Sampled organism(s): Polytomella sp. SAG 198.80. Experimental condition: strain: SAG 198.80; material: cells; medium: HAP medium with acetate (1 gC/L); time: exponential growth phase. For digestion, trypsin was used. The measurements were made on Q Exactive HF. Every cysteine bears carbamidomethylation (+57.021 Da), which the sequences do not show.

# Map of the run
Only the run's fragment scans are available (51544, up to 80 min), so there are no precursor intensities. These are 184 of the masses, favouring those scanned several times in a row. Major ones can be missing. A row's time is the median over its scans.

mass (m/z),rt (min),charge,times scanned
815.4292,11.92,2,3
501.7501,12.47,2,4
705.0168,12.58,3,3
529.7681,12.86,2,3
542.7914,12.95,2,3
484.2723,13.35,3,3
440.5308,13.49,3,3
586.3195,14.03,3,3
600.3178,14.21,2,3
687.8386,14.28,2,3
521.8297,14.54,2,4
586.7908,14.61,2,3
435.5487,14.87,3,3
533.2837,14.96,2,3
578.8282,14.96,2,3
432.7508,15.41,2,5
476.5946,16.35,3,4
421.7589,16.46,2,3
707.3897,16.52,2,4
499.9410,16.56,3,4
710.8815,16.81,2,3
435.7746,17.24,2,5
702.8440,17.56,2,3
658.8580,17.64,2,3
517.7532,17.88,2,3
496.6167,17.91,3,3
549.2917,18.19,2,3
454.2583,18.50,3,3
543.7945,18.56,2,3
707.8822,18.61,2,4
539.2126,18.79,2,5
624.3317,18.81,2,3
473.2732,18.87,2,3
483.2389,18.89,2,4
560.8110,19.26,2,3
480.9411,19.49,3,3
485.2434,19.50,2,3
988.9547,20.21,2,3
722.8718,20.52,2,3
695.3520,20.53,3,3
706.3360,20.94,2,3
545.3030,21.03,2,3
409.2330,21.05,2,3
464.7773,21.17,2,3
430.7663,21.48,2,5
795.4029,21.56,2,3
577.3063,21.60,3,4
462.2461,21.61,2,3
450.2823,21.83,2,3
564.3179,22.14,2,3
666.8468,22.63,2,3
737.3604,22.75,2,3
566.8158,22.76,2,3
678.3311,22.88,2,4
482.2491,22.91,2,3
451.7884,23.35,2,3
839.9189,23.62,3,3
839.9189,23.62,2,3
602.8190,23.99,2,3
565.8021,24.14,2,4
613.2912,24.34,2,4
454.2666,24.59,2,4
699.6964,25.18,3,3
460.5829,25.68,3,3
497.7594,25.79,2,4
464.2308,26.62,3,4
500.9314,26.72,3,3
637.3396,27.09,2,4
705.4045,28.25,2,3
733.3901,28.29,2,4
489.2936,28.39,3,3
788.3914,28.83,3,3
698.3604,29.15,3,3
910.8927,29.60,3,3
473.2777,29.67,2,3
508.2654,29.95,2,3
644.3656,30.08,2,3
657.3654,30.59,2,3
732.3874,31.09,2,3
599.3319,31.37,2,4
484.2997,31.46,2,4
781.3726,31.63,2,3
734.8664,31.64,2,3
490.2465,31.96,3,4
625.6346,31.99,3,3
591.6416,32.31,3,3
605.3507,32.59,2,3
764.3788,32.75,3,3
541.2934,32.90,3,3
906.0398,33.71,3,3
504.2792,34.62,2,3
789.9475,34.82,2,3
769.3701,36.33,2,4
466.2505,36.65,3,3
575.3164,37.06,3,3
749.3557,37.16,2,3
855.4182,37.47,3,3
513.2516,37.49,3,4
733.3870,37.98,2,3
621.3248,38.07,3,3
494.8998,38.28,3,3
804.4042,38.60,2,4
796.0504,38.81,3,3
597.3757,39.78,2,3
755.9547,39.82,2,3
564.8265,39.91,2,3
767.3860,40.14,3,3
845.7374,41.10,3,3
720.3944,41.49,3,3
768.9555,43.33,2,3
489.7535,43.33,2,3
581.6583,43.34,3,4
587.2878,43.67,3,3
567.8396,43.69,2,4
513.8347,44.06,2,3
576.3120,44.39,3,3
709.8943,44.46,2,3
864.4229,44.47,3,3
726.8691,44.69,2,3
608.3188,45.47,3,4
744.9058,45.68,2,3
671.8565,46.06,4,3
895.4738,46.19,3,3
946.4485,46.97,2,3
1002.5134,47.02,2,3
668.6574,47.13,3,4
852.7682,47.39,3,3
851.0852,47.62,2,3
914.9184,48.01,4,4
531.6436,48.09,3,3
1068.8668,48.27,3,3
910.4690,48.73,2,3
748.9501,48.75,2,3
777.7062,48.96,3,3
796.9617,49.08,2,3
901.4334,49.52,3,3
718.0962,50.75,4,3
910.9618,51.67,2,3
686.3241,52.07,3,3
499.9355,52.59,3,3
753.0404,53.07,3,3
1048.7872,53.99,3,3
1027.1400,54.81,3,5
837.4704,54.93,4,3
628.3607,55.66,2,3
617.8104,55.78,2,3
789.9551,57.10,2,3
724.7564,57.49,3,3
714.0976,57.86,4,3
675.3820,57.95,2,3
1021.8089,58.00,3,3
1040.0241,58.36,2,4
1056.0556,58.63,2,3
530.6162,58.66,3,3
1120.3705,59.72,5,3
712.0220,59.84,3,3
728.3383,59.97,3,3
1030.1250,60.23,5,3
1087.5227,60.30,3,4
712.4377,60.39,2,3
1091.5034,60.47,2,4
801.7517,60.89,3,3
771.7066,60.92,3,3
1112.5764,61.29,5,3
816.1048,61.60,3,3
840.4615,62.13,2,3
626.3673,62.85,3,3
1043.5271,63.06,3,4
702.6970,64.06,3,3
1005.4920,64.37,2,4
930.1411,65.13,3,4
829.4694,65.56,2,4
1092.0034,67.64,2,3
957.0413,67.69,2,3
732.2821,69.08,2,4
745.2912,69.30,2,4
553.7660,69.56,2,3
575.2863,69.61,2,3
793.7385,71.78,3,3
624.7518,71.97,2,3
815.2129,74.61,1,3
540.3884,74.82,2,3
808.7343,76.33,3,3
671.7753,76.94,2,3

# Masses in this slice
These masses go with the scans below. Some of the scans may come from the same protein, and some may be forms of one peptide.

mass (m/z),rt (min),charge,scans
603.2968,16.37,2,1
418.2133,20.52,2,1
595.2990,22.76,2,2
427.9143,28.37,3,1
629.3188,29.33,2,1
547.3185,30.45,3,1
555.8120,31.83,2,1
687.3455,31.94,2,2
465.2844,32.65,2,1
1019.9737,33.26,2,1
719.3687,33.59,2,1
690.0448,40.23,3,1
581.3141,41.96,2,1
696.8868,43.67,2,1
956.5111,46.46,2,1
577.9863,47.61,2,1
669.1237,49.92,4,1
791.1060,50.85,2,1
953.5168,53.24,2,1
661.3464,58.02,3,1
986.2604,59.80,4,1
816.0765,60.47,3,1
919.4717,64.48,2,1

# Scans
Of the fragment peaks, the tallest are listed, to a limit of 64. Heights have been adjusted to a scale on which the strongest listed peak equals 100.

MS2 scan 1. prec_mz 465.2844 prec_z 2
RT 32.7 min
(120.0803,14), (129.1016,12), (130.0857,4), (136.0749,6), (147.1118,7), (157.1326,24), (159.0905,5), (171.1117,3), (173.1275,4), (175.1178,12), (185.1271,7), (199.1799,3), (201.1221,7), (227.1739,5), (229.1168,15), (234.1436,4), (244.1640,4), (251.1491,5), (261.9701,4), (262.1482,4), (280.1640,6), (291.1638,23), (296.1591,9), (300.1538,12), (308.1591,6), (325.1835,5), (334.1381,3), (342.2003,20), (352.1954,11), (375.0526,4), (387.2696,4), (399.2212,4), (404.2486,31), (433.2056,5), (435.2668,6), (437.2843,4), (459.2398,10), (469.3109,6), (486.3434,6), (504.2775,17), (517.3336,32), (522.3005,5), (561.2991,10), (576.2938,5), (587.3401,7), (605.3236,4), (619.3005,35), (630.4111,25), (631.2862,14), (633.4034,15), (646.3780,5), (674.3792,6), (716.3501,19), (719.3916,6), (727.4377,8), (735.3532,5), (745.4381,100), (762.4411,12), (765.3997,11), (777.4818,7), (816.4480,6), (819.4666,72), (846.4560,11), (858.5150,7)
Assignment: ALDILLGSK [99%]
What each peak is: 129.1016 [y1-18] | 130.0857 [y1-17] | 147.1118 [y1] | 157.1326 [a2] | 185.1271 [b2] | 234.1436 [y2] | 291.1638 [y3] | 300.1538 [b3] | 342.2003 [internal-LDI] | 404.2486 [y4] | 517.3336 [y5] | 630.4111 [y6] | 727.4377 [y7-18] | 745.4381 [y7] | 858.5150 [y8]
Further peaks fit a co-eluting peptide: KVEFGLPDLESR [z=3] - 175.1178 [y1] | 262.1482 [y2] | 504.2775 [b4] | 561.2991 [b5] | 619.3005 [y5] | 674.3792 [b6] | 716.3501 [y6]

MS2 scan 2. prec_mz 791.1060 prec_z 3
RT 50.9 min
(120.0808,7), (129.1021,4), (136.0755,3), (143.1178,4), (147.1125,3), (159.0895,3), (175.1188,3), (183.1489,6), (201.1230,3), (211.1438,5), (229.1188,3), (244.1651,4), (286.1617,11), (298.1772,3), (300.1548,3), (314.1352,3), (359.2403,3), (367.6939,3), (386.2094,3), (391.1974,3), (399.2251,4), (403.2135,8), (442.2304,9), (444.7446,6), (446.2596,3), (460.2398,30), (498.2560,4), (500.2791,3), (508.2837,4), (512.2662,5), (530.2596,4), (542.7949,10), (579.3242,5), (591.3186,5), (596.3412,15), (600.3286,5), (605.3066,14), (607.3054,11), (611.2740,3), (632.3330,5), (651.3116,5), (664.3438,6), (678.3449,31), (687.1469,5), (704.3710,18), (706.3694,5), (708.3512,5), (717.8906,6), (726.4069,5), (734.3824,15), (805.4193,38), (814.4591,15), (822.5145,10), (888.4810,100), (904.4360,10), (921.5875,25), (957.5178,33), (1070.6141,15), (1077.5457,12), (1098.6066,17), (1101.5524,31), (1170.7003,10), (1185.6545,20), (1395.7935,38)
Assignment: GIPESALVHAPLSPLPIAFPTDK at M+1 [90%]
What each peak is: 120.0808 [imm. F] | 129.1021 [y1-18] | 143.1178 [a2] | 147.1125 [y1] | 183.1489 [internal-IP-28] | 201.1230 [internal-LS] | 211.1438 [internal-IP] | 298.1772 [internal-PLS] | 314.1352 [internal-PES] | 442.2304 [y4-18] | 444.7446 [y8^2+] | 460.2398 [y4] | 498.2560 [internal-PESAL] | 607.3054 [y5] | 678.3449 [y6] | 888.4810 [y8] | 957.5178 [b10-18] | 1185.6545 [b12] | 1395.7935 [y13]

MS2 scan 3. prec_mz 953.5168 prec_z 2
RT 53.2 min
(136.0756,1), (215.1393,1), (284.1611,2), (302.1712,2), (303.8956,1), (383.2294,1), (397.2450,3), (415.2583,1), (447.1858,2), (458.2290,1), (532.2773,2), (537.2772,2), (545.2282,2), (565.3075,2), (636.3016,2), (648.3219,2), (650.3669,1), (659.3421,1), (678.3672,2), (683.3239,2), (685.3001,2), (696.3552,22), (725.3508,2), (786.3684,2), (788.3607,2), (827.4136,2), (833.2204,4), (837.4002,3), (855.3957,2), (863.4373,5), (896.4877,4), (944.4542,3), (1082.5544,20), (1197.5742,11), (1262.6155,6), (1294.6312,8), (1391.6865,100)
Assignment: TISLVPPDGEFALINYR at M+1 [99%]
What each peak is: 136.0756 [imm. Y] | 215.1393 [b2] | 284.1611 [b3-18] | 302.1712 [b3] | 397.2450 [b4-18] | 415.2583 [b4] | 565.3075 [y4] | 696.3552 [y12^2+] | 896.4877 [y7] | 1082.5544 [y9] | 1197.5742 [y10] | 1294.6312 [y11] | 1391.6865 [y12]

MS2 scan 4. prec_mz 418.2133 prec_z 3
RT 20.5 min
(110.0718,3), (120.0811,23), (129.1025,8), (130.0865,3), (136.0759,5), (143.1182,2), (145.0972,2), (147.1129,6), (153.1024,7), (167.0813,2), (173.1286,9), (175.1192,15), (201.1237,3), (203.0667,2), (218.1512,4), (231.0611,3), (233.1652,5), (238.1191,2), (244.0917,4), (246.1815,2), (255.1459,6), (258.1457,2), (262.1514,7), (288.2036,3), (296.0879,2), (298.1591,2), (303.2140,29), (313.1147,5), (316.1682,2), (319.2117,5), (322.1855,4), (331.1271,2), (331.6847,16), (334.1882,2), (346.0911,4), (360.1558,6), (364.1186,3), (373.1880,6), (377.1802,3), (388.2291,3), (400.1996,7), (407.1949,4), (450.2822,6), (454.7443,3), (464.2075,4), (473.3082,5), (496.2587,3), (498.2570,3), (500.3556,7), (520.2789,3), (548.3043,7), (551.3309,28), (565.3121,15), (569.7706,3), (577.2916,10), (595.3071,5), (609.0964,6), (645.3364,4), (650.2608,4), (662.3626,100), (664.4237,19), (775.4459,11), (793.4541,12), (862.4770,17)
Assignment: FNESLPFDKR [99%]
What each peak is: 120.0811 [imm. F] | 173.1286 [internal-SL-28] | 175.1192 [y1] | 201.1237 [internal-SL] | 244.0917 [internal-NE] | 303.2140 [y2] | 313.1147 [internal-NES-18] | 331.1271 [internal-NES] | 331.6847 [y5^2+] | 360.1558 [internal-PFD] | 388.2291 [y6^2+] | 496.2587 [y8^2+] | 565.3121 [y4] | 645.3364 [y5-17] | 662.3626 [y5] | 775.4459 [y6] | 862.4770 [y7]

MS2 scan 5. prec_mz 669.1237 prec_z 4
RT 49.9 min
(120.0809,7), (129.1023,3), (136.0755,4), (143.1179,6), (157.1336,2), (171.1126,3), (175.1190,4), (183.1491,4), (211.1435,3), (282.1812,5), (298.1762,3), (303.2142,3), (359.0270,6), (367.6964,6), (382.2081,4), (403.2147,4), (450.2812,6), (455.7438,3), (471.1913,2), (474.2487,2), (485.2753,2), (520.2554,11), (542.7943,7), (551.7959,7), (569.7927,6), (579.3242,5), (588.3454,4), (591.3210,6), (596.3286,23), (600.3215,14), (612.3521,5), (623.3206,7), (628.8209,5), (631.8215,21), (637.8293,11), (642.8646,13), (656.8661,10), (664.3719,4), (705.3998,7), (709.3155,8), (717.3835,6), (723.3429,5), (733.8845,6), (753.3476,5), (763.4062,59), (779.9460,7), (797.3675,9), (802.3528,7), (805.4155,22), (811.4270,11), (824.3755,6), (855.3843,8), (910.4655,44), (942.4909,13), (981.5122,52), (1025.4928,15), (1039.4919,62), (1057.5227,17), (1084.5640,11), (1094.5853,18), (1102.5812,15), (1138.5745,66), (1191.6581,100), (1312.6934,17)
Assignment: GIPESALVHAPLSPLPIAFPTDKFR [90%]
What each peak is: 120.0809 [imm. F] | 143.1179 [a2] | 171.1126 [b2] | 175.1190 [y1] | 282.1812 [internal-APL] | 298.1762 [internal-PLS] | 382.2081 [y6^2+] | 450.2812 [y3] | 455.7438 [y7^2+] | 596.3286 [y10^2+] | 763.4062 [y6] | 910.4655 [y7] | 981.5122 [y8] | 1094.5853 [y9] | 1191.6581 [y10]

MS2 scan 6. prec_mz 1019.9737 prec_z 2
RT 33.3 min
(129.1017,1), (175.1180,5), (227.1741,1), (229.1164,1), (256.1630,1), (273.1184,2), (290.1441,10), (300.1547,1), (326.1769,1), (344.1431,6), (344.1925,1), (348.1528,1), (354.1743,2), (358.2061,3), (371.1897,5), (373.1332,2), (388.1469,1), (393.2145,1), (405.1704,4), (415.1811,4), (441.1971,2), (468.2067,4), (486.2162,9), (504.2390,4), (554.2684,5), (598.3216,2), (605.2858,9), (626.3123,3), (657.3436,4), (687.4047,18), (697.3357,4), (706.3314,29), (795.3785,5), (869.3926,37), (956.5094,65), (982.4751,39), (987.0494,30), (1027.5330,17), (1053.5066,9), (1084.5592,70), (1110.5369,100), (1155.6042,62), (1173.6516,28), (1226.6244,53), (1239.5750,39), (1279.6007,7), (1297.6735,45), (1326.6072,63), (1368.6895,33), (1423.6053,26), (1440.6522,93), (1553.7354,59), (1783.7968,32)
Assignment: AAIDDLNSEGALYTTVDDR [99%]
What each peak is: 175.1180 [y1] | 229.1164 [internal-ID] | 256.1630 [b3] | 273.1184 [y2-17] | 290.1441 [y2] | 300.1547 [internal-AID] | 344.1431 [internal-IDD] | 371.1897 [b4] | 388.1469 [y3-17] | 405.1704 [y3] | 415.1811 [internal-AIDD] | 468.2067 [b5-18] | 486.2162 [b5] | 504.2390 [y4] | 605.2858 [y5] | 706.3314 [y6] | 869.3926 [y7] | 982.4751 [y8] | 1053.5066 [y9] | 1110.5369 [y10] | 1239.5750 [y11] | 1326.6072 [y12] | 1440.6522 [y13] | 1553.7354 [y14] | 1783.7968 [y16]

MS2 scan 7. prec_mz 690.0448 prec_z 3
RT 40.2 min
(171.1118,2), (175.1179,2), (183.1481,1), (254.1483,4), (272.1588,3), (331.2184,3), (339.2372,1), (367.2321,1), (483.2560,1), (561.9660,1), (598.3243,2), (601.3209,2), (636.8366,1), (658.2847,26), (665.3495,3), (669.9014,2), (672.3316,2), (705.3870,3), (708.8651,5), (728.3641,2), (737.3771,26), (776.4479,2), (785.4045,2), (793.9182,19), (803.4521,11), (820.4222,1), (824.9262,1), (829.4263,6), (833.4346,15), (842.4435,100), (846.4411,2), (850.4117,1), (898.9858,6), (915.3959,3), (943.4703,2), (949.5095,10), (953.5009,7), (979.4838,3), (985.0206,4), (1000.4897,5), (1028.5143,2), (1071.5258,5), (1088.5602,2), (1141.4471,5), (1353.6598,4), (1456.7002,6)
Assignment: VATLPLGSGALAGNPFGVDRR [99%]
What each peak is: 171.1118 [b2] | 175.1179 [y1] | 254.1483 [b3-18] | 272.1588 [b3] | 331.2184 [y2] | 367.2321 [b4-18] | 483.2560 [internal-PLGSGA] | 601.3209 [y11^2+] | 636.8366 [y12^2+] | 665.3495 [y13^2+] | 708.8651 [y14^2+] | 728.3641 [y15-18^2+] | 737.3771 [y15^2+] | 785.4045 [y16-17^2+] | 793.9182 [y16^2+] | 829.4263 [y7-17] | 833.4346 [y17-18^2+] | 842.4435 [y17^2+] | 898.9858 [y18^2+] | 943.4703 [y8-17] | 949.5095 [y19^2+] | 985.0206 [y20^2+] | 1000.4897 [y9-17] | 1071.5258 [y10-17] | 1088.5602 [y10]

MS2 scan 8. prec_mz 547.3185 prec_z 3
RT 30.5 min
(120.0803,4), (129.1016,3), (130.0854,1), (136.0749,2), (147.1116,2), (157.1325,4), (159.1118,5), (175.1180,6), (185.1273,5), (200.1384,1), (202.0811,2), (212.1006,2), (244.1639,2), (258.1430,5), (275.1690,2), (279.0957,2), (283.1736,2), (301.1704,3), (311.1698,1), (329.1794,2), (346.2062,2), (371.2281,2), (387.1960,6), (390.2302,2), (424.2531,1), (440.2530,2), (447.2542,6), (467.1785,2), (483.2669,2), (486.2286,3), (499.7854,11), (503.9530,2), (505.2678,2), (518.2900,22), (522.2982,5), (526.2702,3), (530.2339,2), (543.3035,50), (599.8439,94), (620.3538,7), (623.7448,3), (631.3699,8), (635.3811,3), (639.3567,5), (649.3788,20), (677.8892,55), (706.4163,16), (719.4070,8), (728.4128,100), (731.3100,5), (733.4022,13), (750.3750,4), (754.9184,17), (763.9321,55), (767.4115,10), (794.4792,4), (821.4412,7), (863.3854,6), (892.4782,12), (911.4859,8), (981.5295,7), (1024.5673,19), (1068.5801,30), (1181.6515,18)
Assignment: IATGVLSTIQIRPDR [99%]
What each peak is: 157.1325 [a2] | 175.1180 [y1] | 185.1273 [b2] | 258.1430 [internal-TGV] | 329.1794 [internal-ATGV] | 371.2281 [internal-TGVL] | 387.1960 [y3] | 424.2531 [b5-18] | 499.7854 [y8^2+] | 526.2702 [y4-17] | 599.8439 [y10^2+] | 639.3567 [y5-17] | 649.3788 [y11^2+] | 677.8892 [y12^2+] | 719.4070 [y13-18^2+] | 728.4128 [y13^2+] | 763.9321 [y14^2+] | 767.4115 [y6-17] | 1068.5801 [y9-17] | 1181.6515 [y10-17]
Further peaks fit a co-eluting peptide: NNKEVYDFLATAGAK [z=3] - 147.1116 [y1] | 275.1690 [y3] | 346.2062 [y4] | 447.2542 [y5] | 486.2286 [b4] | 518.2900 [y6] | 631.3699 [y7] | 863.3854 [b7]

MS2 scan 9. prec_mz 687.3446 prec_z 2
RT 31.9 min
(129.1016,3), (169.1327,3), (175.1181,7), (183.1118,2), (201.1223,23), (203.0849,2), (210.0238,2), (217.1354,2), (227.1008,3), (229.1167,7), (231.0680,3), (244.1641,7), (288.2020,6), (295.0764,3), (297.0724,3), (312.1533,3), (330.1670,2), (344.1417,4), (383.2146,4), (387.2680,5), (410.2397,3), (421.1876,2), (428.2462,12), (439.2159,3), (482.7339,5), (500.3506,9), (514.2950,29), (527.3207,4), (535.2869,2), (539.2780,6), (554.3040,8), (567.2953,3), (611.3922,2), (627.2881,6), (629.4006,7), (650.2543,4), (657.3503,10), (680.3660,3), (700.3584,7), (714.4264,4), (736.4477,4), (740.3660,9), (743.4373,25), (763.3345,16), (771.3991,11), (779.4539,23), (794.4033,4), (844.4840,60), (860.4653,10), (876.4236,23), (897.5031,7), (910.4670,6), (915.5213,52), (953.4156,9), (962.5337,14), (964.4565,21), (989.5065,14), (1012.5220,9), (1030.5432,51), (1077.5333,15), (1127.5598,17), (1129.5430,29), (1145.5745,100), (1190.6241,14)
Assignment: DLDDATNELVIR [99%]
What each peak is: 175.1181 [y1] | 201.1223 [a2] | 229.1167 [b2] | 288.2020 [y2] | 344.1417 [b3] | 387.2680 [y3] | 500.3506 [y4] | 629.4006 [y5] | 743.4373 [y6] | 844.4840 [y7] | 897.5031 [y8-18] | 915.5213 [y8] | 1030.5432 [y9] | 1127.5598 [y10-18] | 1145.5745 [y10]

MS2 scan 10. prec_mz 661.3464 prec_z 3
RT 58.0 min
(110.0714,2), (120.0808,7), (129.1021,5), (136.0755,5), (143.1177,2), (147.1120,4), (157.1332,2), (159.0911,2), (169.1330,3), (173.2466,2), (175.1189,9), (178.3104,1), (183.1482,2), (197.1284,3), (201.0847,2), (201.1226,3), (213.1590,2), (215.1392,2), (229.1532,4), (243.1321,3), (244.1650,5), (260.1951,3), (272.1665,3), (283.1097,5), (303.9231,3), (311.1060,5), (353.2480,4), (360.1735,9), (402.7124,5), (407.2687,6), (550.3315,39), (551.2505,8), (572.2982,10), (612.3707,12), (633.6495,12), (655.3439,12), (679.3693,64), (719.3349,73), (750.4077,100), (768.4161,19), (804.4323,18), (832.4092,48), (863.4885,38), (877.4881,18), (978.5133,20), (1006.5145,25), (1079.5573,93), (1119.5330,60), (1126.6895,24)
Assignment: KGLSADM[Oxidation]LATDLAEYLVR [99%]
What each peak is: 136.0755 [imm. Y] | 175.1189 [y1] | 201.0847 [internal-AE] | 201.1226 [internal-LS] | 213.1590 [internal-LV] | 360.1735 [b7^2+] | 550.3315 [y4] | 551.2505 [b11-18^2+] | 572.2982 [b6] | 655.3439 [precursor-18^3+] | 679.3693 [y5] | 719.3349 [b7] | 750.4077 [y6] | 768.4161 [b8-64] | 832.4092 [b8] | 863.4885 [y7] | 978.5133 [y8] | 1079.5573 [y9] | 1119.5330 [b11]

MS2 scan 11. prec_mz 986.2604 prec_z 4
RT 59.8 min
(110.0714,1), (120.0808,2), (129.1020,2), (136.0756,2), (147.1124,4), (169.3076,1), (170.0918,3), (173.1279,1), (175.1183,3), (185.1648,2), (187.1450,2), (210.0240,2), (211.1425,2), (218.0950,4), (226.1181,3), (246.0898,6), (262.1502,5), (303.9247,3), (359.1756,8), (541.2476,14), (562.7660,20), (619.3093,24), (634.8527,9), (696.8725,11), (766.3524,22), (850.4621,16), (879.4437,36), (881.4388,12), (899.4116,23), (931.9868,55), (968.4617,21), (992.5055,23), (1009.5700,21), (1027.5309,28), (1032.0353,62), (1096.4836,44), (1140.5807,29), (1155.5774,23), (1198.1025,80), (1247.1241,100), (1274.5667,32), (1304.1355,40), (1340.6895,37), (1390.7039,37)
Assignment: NMIGAFHQPQLVLVDTDSLYSLPDRELASGLSEVVK [90%]
What each peak is: 110.0714 [imm. H] | 120.0808 [imm. F] | 129.1020 [y1-18] | 136.0756 [imm. Y] | 147.1124 [y1] | 173.1279 [y3^2+] | 218.0950 [a2] | 246.0898 [b2] | 359.1756 [b3] | 562.7660 [b10^2+] | 619.3093 [b11^2+] | 850.4621 [y16^2+] | 899.4116 [b8] | 931.9868 [y17^2+] | 1247.1241 [y23^2+]

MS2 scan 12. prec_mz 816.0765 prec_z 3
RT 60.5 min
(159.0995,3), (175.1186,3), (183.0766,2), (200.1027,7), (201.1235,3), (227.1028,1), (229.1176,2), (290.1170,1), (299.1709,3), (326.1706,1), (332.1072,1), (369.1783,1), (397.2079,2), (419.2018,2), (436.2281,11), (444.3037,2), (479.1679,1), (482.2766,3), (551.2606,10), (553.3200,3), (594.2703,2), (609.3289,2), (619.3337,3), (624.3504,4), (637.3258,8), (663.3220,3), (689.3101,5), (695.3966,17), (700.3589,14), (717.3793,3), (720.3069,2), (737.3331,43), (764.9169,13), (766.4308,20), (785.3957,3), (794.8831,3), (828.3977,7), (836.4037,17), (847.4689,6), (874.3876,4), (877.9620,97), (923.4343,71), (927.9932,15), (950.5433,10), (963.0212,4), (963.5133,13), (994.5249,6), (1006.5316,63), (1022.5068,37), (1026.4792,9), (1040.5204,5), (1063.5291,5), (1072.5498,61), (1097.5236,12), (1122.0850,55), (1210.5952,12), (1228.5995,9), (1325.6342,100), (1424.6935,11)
Assignment: DLASIHPLFTDDVVSVWDFNR [99%]
What each peak is: 175.1186 [y1] | 201.1235 [a2] | 229.1176 [b2] | 332.1072 [internal-TDD] | 369.1783 [y5^2+] | 419.2018 [y3-17] | 436.2281 [y3] | 551.2606 [y4] | 637.3258 [b6] | 663.3220 [b12^2+] | 689.3101 [internal-PLFTDD] | 720.3069 [y5-17] | 737.3331 [y5] | 836.4037 [y6] | 847.4689 [b8] | 923.4343 [y7] | 994.5249 [b9] | 1022.5068 [y8] | 1210.5952 [b11] | 1325.6342 [b12] | 1424.6935 [b13]

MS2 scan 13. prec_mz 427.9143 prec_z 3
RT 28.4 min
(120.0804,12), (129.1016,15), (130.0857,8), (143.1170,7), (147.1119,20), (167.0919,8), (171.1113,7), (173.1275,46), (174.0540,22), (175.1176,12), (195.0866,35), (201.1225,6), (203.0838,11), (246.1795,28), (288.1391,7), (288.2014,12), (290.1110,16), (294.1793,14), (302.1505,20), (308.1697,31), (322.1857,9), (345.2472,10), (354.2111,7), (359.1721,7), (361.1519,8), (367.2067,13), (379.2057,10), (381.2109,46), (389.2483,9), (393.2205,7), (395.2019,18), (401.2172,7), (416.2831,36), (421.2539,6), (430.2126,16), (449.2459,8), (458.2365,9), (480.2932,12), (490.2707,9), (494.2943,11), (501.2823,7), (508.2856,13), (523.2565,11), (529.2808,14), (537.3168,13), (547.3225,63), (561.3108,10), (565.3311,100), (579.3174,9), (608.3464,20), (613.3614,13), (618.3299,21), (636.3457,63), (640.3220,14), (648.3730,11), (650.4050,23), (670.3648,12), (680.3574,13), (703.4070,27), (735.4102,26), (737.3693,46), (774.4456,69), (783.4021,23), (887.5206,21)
Assignment: SLGHLAGVMAVVK [99%]
What each peak is: 129.1016 [y1-18] | 130.0857 [y1-17] | 143.1170 [internal-LG-28] | 147.1119 [y1] | 167.0919 [internal-GH-28] | 171.1113 [internal-LG] | 173.1275 [y3^2+] | 195.0866 [internal-GH] | 201.1225 [b2] | 203.0838 [internal-MA] | 246.1795 [y2] | 302.1505 [internal-VMA] | 308.1697 [internal-LGH] | 322.1857 [internal-HLA] | 345.2472 [y3] | 359.1721 [internal-AGVM] | 367.2067 [a4] | 379.2057 [internal-GHLA] | 395.2019 [b4] | 401.2172 [internal-VMAV] | 416.2831 [y4] | 421.2539 [internal-LGHL] | 480.2932 [a5] | 490.2707 [b5-18] | 508.2856 [b5] | 547.3225 [y5] | 561.3108 [b6-18] | 579.3174 [b6] | 608.3464 [a7] | 618.3299 [b7-18] | 636.3457 [b7] | 703.4070 [y7] | 735.4102 [b8] | 774.4456 [y8] | 887.5206 [y9]

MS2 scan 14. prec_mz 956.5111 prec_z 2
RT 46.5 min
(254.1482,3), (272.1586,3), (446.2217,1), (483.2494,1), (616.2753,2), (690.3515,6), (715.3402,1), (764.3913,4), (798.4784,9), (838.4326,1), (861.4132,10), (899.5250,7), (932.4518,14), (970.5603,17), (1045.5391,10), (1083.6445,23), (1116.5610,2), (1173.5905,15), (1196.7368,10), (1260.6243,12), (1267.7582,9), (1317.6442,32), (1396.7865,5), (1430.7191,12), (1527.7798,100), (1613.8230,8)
Relative to scan 7, the neutral mass is about 156.10 Da lighter. The peaks in common include that scan's b3. Moved by the same mass, divided by the ion's charge: that scan's y10 to 932.4518 (y9 here), y17^2+ to 764.3913 (y16^2+ here).
Assignment: VATLPLGSGALAGNPFGVDR [99%]
What each peak is: 254.1482 [b3-18] | 272.1586 [b3] | 483.2494 [internal-PLGSGA] | 690.3515 [y6] | 764.3913 [y16^2+] | 861.4132 [y8] | 932.4518 [y9] | 1045.5391 [y10] | 1116.5610 [y11] | 1173.5905 [y12] | 1260.6243 [y13] | 1317.6442 [y14] | 1430.7191 [y15] | 1527.7798 [y16]

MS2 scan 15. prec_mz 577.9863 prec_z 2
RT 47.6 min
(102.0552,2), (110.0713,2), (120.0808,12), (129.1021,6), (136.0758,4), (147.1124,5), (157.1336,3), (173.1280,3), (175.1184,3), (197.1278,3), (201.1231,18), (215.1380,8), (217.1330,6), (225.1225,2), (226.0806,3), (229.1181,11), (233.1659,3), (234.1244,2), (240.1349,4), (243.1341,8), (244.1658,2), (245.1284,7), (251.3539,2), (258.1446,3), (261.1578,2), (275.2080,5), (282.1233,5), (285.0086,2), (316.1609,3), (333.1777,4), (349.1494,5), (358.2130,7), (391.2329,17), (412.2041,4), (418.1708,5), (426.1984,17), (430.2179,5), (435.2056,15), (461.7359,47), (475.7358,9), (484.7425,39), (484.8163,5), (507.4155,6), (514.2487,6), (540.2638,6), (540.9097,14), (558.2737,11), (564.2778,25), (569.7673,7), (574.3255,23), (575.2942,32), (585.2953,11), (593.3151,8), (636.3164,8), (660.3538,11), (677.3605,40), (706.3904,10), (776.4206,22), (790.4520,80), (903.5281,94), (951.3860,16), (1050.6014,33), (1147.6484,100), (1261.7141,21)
Assignment: unidentified
Part of the spectrum fits: VELENPFILLCEKK [z=3] - 147.1124 [y1] | 229.1181 [b2] | 275.2080 [y2] | 564.2778 [y4] | 677.3605 [y5] | 790.4520 [y6] | 903.5281 [y7] | 1050.6014 [y8] | 1147.6484 [y9]

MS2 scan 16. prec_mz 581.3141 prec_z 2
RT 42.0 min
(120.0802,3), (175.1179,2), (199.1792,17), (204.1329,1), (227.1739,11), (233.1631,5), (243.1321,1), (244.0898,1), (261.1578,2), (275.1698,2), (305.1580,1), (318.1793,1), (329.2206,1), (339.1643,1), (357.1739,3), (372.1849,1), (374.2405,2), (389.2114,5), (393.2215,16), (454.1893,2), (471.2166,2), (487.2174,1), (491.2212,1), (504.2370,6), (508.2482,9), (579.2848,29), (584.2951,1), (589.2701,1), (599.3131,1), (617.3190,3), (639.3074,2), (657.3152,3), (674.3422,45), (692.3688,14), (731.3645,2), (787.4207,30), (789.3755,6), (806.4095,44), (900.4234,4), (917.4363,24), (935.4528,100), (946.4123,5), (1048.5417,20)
Assignment: LLENLADAFR [75%]
What each peak is: 120.0802 [imm. F] | 175.1179 [y1] | 199.1792 [a2] | 227.1739 [b2] | 243.1321 [internal-LE] | 244.0898 [internal-EN] | 305.1580 [y2-17] | 339.1643 [internal-LEN-18] | 357.1739 [internal-LEN] | 393.2215 [y3] | 491.2212 [y4-17] | 508.2482 [y4] | 579.2848 [y5] | 692.3688 [y6] | 806.4095 [y7] | 917.4363 [y8-18] | 935.4528 [y8] | 1048.5417 [y9]

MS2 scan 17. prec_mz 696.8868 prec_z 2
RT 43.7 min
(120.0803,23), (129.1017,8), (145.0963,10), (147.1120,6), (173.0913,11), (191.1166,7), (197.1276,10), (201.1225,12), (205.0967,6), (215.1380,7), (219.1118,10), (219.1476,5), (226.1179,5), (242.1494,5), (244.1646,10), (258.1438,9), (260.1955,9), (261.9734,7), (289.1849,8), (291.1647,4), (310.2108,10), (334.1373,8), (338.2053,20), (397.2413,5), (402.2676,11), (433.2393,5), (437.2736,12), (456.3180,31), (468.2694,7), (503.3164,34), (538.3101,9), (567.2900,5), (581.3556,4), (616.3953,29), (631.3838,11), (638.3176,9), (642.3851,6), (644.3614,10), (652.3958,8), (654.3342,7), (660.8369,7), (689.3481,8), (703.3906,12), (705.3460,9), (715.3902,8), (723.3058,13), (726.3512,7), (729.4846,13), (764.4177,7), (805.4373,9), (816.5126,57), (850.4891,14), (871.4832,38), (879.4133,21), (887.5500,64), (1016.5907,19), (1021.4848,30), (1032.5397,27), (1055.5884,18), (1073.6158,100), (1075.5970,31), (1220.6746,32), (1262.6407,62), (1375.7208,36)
Assignment: TAFGEASLLTLAAK [99%]
What each peak is: 120.0803 [imm. F] | 129.1017 [y1-18] | 145.0963 [a2] | 147.1120 [y1] | 173.0913 [b2] | 191.1166 [internal-AF-28] | 197.1276 [internal-LT-18] | 201.1225 [y2-17] | 205.0967 [internal-FG] | 215.1380 [internal-LT] | 219.1118 [internal-AF] | 289.1849 [y3] | 334.1373 [internal-FGE] | 402.2676 [y4] | 503.3164 [y5] | 616.3953 [y6] | 729.4846 [y7] | 816.5126 [y8] | 887.5500 [y9] | 1016.5907 [y10] | 1055.5884 [y11-18] | 1073.6158 [y11] | 1220.6746 [y12]

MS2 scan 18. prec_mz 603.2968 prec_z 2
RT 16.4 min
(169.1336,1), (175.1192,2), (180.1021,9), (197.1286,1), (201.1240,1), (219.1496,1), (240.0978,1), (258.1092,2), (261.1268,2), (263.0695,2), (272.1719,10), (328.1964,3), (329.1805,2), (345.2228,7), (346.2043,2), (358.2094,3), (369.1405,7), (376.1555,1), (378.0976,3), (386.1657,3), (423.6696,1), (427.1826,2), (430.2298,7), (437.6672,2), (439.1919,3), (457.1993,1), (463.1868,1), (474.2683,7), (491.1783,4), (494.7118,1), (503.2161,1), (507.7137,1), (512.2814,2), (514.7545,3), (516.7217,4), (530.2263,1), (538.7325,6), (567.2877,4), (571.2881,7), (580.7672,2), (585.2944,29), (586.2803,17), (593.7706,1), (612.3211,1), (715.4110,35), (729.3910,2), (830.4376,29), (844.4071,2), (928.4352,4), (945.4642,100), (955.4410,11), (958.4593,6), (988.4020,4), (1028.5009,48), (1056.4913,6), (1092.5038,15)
Assignment: IM[Oxidation]DVEIMNPK [85%]
What each peak is: 197.1286 [b2-64] | 261.1268 [b2] | 358.2094 [y3] | 376.1555 [b3] | 491.1783 [internal-M[Oxidation]DVE] | 830.4376 [y7] | 928.4352 [y8-17] | 945.4642 [y8] | 1028.5009 [y9-64] | 1092.5038 [y9]

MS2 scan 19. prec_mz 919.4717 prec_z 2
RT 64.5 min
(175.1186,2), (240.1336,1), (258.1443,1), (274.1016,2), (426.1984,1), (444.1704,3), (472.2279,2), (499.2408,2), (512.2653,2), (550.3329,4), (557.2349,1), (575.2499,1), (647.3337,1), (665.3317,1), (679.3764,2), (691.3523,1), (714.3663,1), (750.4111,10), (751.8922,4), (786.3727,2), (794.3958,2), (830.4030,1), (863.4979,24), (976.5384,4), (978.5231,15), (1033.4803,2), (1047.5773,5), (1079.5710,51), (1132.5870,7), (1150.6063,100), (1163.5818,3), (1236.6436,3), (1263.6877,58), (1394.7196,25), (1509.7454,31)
Relative to scan 10, this peptide measures about 144.09 Da lighter. The peaks in common include scan 10's y1, y4, y5, y6, y7, y8 and y9. Shifted by that mass: scan 10's b7 to 575.2499 (b6 here).
Assignment: GLSADMLATDLAEYLVR [99%]
What each peak is: 175.1186 [y1] | 240.1336 [b3-18] | 258.1443 [b3] | 274.1016 [internal-SAD] | 426.1984 [b5-18] | 550.3329 [y4] | 557.2349 [b6-18] | 575.2499 [b6] | 679.3764 [y5] | 750.4111 [y6] | 863.4979 [y7] | 978.5231 [y8] | 1079.5710 [y9] | 1132.5870 [y10-18] | 1150.6063 [y10] | 1263.6877 [y11] | 1394.7196 [y12] | 1509.7454 [y13]

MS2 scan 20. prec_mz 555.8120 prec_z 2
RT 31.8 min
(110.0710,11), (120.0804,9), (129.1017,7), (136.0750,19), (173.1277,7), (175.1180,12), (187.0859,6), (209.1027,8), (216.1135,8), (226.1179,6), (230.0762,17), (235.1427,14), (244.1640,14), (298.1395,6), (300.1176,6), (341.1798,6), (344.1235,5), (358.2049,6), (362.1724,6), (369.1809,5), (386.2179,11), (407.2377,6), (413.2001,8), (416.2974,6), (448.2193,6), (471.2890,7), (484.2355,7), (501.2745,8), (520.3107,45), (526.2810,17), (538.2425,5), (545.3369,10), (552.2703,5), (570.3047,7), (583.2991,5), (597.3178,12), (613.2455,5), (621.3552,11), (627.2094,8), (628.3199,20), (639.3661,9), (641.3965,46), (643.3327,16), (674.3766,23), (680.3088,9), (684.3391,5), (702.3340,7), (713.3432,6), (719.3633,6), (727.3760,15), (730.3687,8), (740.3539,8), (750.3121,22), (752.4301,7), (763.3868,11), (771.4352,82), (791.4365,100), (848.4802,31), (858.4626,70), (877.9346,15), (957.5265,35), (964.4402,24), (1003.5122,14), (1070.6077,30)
Assignment: VYNLTPYLK [90%]
What each peak is: 129.1017 [y1-18] | 136.0750 [imm. Y] | 235.1427 [a2] | 520.3107 [y4] | 621.3552 [y5] | 848.4802 [y7]

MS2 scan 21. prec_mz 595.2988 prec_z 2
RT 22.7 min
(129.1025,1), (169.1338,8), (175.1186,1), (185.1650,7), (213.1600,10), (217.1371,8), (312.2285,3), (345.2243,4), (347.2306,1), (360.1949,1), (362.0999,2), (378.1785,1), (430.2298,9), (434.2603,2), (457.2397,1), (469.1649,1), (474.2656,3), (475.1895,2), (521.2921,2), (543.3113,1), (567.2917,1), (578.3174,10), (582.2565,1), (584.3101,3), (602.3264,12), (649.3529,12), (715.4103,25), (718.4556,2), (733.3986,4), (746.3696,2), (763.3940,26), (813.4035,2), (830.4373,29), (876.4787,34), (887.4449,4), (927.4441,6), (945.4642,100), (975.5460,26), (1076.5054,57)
Relative to scan 18, the neutral mass is about 16.00 Da lighter. Recurring here: scan 18's y7 and y8. Moved by the same mass: scan 18's y9 to 1076.5054.
Assignment: IMDVEIMNPK [90%]
What each peak is: 129.1025 [y1-18] | 217.1371 [a2] | 475.1895 [internal-MDVE] | 602.3264 [y5] | 813.4035 [y7-17] | 830.4373 [y7] | 927.4441 [y8-18] | 945.4642 [y8] | 1076.5054 [y9]
Further peaks fit a co-eluting peptide: VLVLNAGSSSLK [z=2] - 213.1600 [b2] | 312.2285 [b3] | 347.2306 [y3] | 434.2603 [y4] | 521.2921 [y5] | 578.3174 [y6] | 649.3529 [y7] | 763.3940 [y8] | 876.4787 [y9] | 975.5460 [y10]

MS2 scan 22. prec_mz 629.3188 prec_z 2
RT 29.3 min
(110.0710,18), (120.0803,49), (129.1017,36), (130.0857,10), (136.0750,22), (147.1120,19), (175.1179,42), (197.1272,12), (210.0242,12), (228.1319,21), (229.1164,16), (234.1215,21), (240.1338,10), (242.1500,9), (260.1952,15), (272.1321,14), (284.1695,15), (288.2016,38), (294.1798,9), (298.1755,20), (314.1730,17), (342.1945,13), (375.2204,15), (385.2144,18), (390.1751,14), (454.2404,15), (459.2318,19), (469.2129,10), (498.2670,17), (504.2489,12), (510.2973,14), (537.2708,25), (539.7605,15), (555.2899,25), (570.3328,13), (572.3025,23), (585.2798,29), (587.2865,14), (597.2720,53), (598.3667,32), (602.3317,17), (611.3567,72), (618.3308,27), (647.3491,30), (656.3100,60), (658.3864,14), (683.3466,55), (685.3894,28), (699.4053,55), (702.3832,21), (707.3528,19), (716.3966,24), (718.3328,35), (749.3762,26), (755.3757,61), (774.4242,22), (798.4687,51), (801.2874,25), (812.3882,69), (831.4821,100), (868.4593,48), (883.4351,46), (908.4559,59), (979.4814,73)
Assignment: NFQLVAWDHK [95%]
What each peak is: 110.0710 [imm. H] | 120.0803 [imm. F] | 129.1017 [y1-18] | 130.0857 [y1-17] | 147.1120 [y1] | 234.1215 [a2] | 284.1695 [y2] | 390.1751 [b3] | 572.3025 [y9^2+] | 585.2798 [y4] | 602.3317 [b5] | 656.3100 [y5] | 755.3757 [y6] | 868.4593 [y7] | 979.4814 [y8-17]
Further peaks fit a co-eluting peptide: RPEATQEAFDEDGFFK [z=3] - 294.1798 [y2] | 454.2404 [b4] | 498.2670 [y4] | 683.3466 [b6] | 812.3882 [b7]

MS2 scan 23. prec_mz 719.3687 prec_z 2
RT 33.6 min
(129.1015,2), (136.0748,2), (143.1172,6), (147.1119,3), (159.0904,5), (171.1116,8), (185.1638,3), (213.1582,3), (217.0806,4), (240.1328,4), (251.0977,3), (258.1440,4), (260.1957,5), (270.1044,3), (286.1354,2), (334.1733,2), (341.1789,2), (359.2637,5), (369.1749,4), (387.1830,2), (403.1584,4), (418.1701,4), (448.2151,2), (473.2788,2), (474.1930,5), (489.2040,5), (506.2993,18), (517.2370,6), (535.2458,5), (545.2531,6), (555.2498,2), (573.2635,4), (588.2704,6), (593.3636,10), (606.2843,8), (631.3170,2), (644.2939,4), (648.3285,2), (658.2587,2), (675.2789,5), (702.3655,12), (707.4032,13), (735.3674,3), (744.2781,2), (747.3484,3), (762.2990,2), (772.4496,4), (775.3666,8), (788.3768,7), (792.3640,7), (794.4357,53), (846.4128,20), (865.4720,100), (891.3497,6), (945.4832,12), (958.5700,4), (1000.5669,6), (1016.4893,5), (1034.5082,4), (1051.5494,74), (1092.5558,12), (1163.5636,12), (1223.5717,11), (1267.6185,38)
Assignment: VASEWASNSFVIK [99%]
What each peak is: 129.1015 [y1-18] | 143.1172 [a2] | 147.1119 [y1] | 159.0904 [imm. W] | 171.1116 [b2] | 185.1638 [internal-VI-28] | 213.1582 [internal-VI] | 217.0806 [internal-SE] | 240.1328 [b3-18] | 258.1440 [b3] | 260.1957 [y2] | 334.1733 [internal-SFV] | 359.2637 [y3] | 369.1749 [b4-18] | 387.1830 [b4] | 403.1584 [internal-SEW] | 448.2151 [internal-NSFV] | 474.1930 [internal-ASEW] | 555.2498 [b5-18] | 573.2635 [b5] | 593.3636 [y5] | 644.2939 [b6] | 707.4032 [y6] | 794.4357 [y7] | 865.4720 [y8] | 1051.5494 [y9] | 1163.5636 [y10-17] | 1267.6185 [y11]

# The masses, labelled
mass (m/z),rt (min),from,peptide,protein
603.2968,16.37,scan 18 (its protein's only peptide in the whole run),IM[Oxidation]DVEIMNPK,Uncharacterized protein (A0A7S0UPY1) (rests on one peptide)
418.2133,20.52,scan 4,FNESLPFDKR,argininosuccinate lyase (A0A7S0VKC7)
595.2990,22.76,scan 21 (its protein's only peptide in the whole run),IMDVEIMNPK,Uncharacterized protein (A0A7S0UPY1) (rests on one peptide)
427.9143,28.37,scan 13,SLGHLAGVMAVVK,argininosuccinate lyase (A0A7S0VKC7)
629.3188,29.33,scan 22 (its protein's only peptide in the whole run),NFQLVAWDHK,Tubby C-terminal domain-containing protein (A0A7S0VG25) (rests on one peptide)
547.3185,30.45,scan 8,IATGVLSTIQIRPDR,argininosuccinate lyase (A0A7S0VKC7)
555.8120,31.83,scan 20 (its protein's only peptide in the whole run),VYNLTPYLK,Cytochrome b5 heme-binding domain-containing protein (A0A7S0YGT7) (rests on one peptide)
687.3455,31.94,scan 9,DLDDATNELVIR,Glucose-6-phosphate 1-dehydrogenase (A0A7S0UPM6)
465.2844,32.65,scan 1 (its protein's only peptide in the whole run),ALDILLGSK,WDR36/Utp21 C-terminal domain-containing protein (A0A7S0V4Z5) (rests on one peptide)
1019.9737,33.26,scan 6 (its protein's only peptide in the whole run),AAIDDLNSEGALYTTVDDR,Replication protein A C-terminal domain-containing protein (A0A7S0VD95) (rests on one peptide)
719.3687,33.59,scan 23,VASEWASNSFVIK,argininosuccinate lyase (A0A7S0VKC7)
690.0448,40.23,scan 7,VATLPLGSGALAGNPFGVDRR,argininosuccinate lyase (A0A7S0VKC7)
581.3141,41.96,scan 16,LLENLADAFR (uncertain),-
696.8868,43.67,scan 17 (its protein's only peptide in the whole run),TAFGEASLLTLAAK,AIG1-type G domain-containing protein (A0A7S0V0E8) (rests on one peptide)
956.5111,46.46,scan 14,VATLPLGSGALAGNPFGVDR,argininosuccinate lyase (A0A7S0VKC7)
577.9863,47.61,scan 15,unknown,-
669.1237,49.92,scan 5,GIPESALVHAPLSPLPIAFPTDKFR,Glutathione synthase substrate-binding domain-containing protein (A0A7S0UPY6)
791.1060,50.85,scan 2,GIPESALVHAPLSPLPIAFPTDK at M+1,Glutathione synthase substrate-binding domain-containing protein (A0A7S0UPY6)
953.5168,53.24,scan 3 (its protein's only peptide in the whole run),TISLVPPDGEFALINYR at M+1,MHD domain-containing protein (A0A7S0UU64) (rests on one peptide)
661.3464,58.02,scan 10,KGLSADM[Oxidation]LATDLAEYLVR,argininosuccinate lyase (A0A7S0VKC7)
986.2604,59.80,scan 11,NMIGAFHQPQLVLVDTDSLYSLPDRELASGLSEVVK,"3-dehydroquinate synthase, chloroplastic (A0A7S0UXJ1)"
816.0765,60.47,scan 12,DLASIHPLFTDDVVSVWDFNR,argininosuccinate lyase (A0A7S0VKC7)
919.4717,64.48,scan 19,GLSADMLATDLAEYLVR,argininosuccinate lyase (A0A7S0VKC7)

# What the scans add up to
- Scans 2 and 5: 2 peptides of Glutathione synthase substrate-binding domain-containing protein (PPAR00522_LOCUS1200, A0A7S0UPY6, Polytomella parva). These scans cover residues 147-171 of its 381 residues.
- Scans 4, 7, 8, 10, 12, 13, 14, 19 and 23: 9 peptides of argininosuccinate lyase (PPAR00522_LOCUS21119, A0A7S0VKC7, Polytomella parva). These scans cover residues 62-71, 108-120, 232-252, 342-354, 384-398, 401-418 and 451-471 of its 499 residues.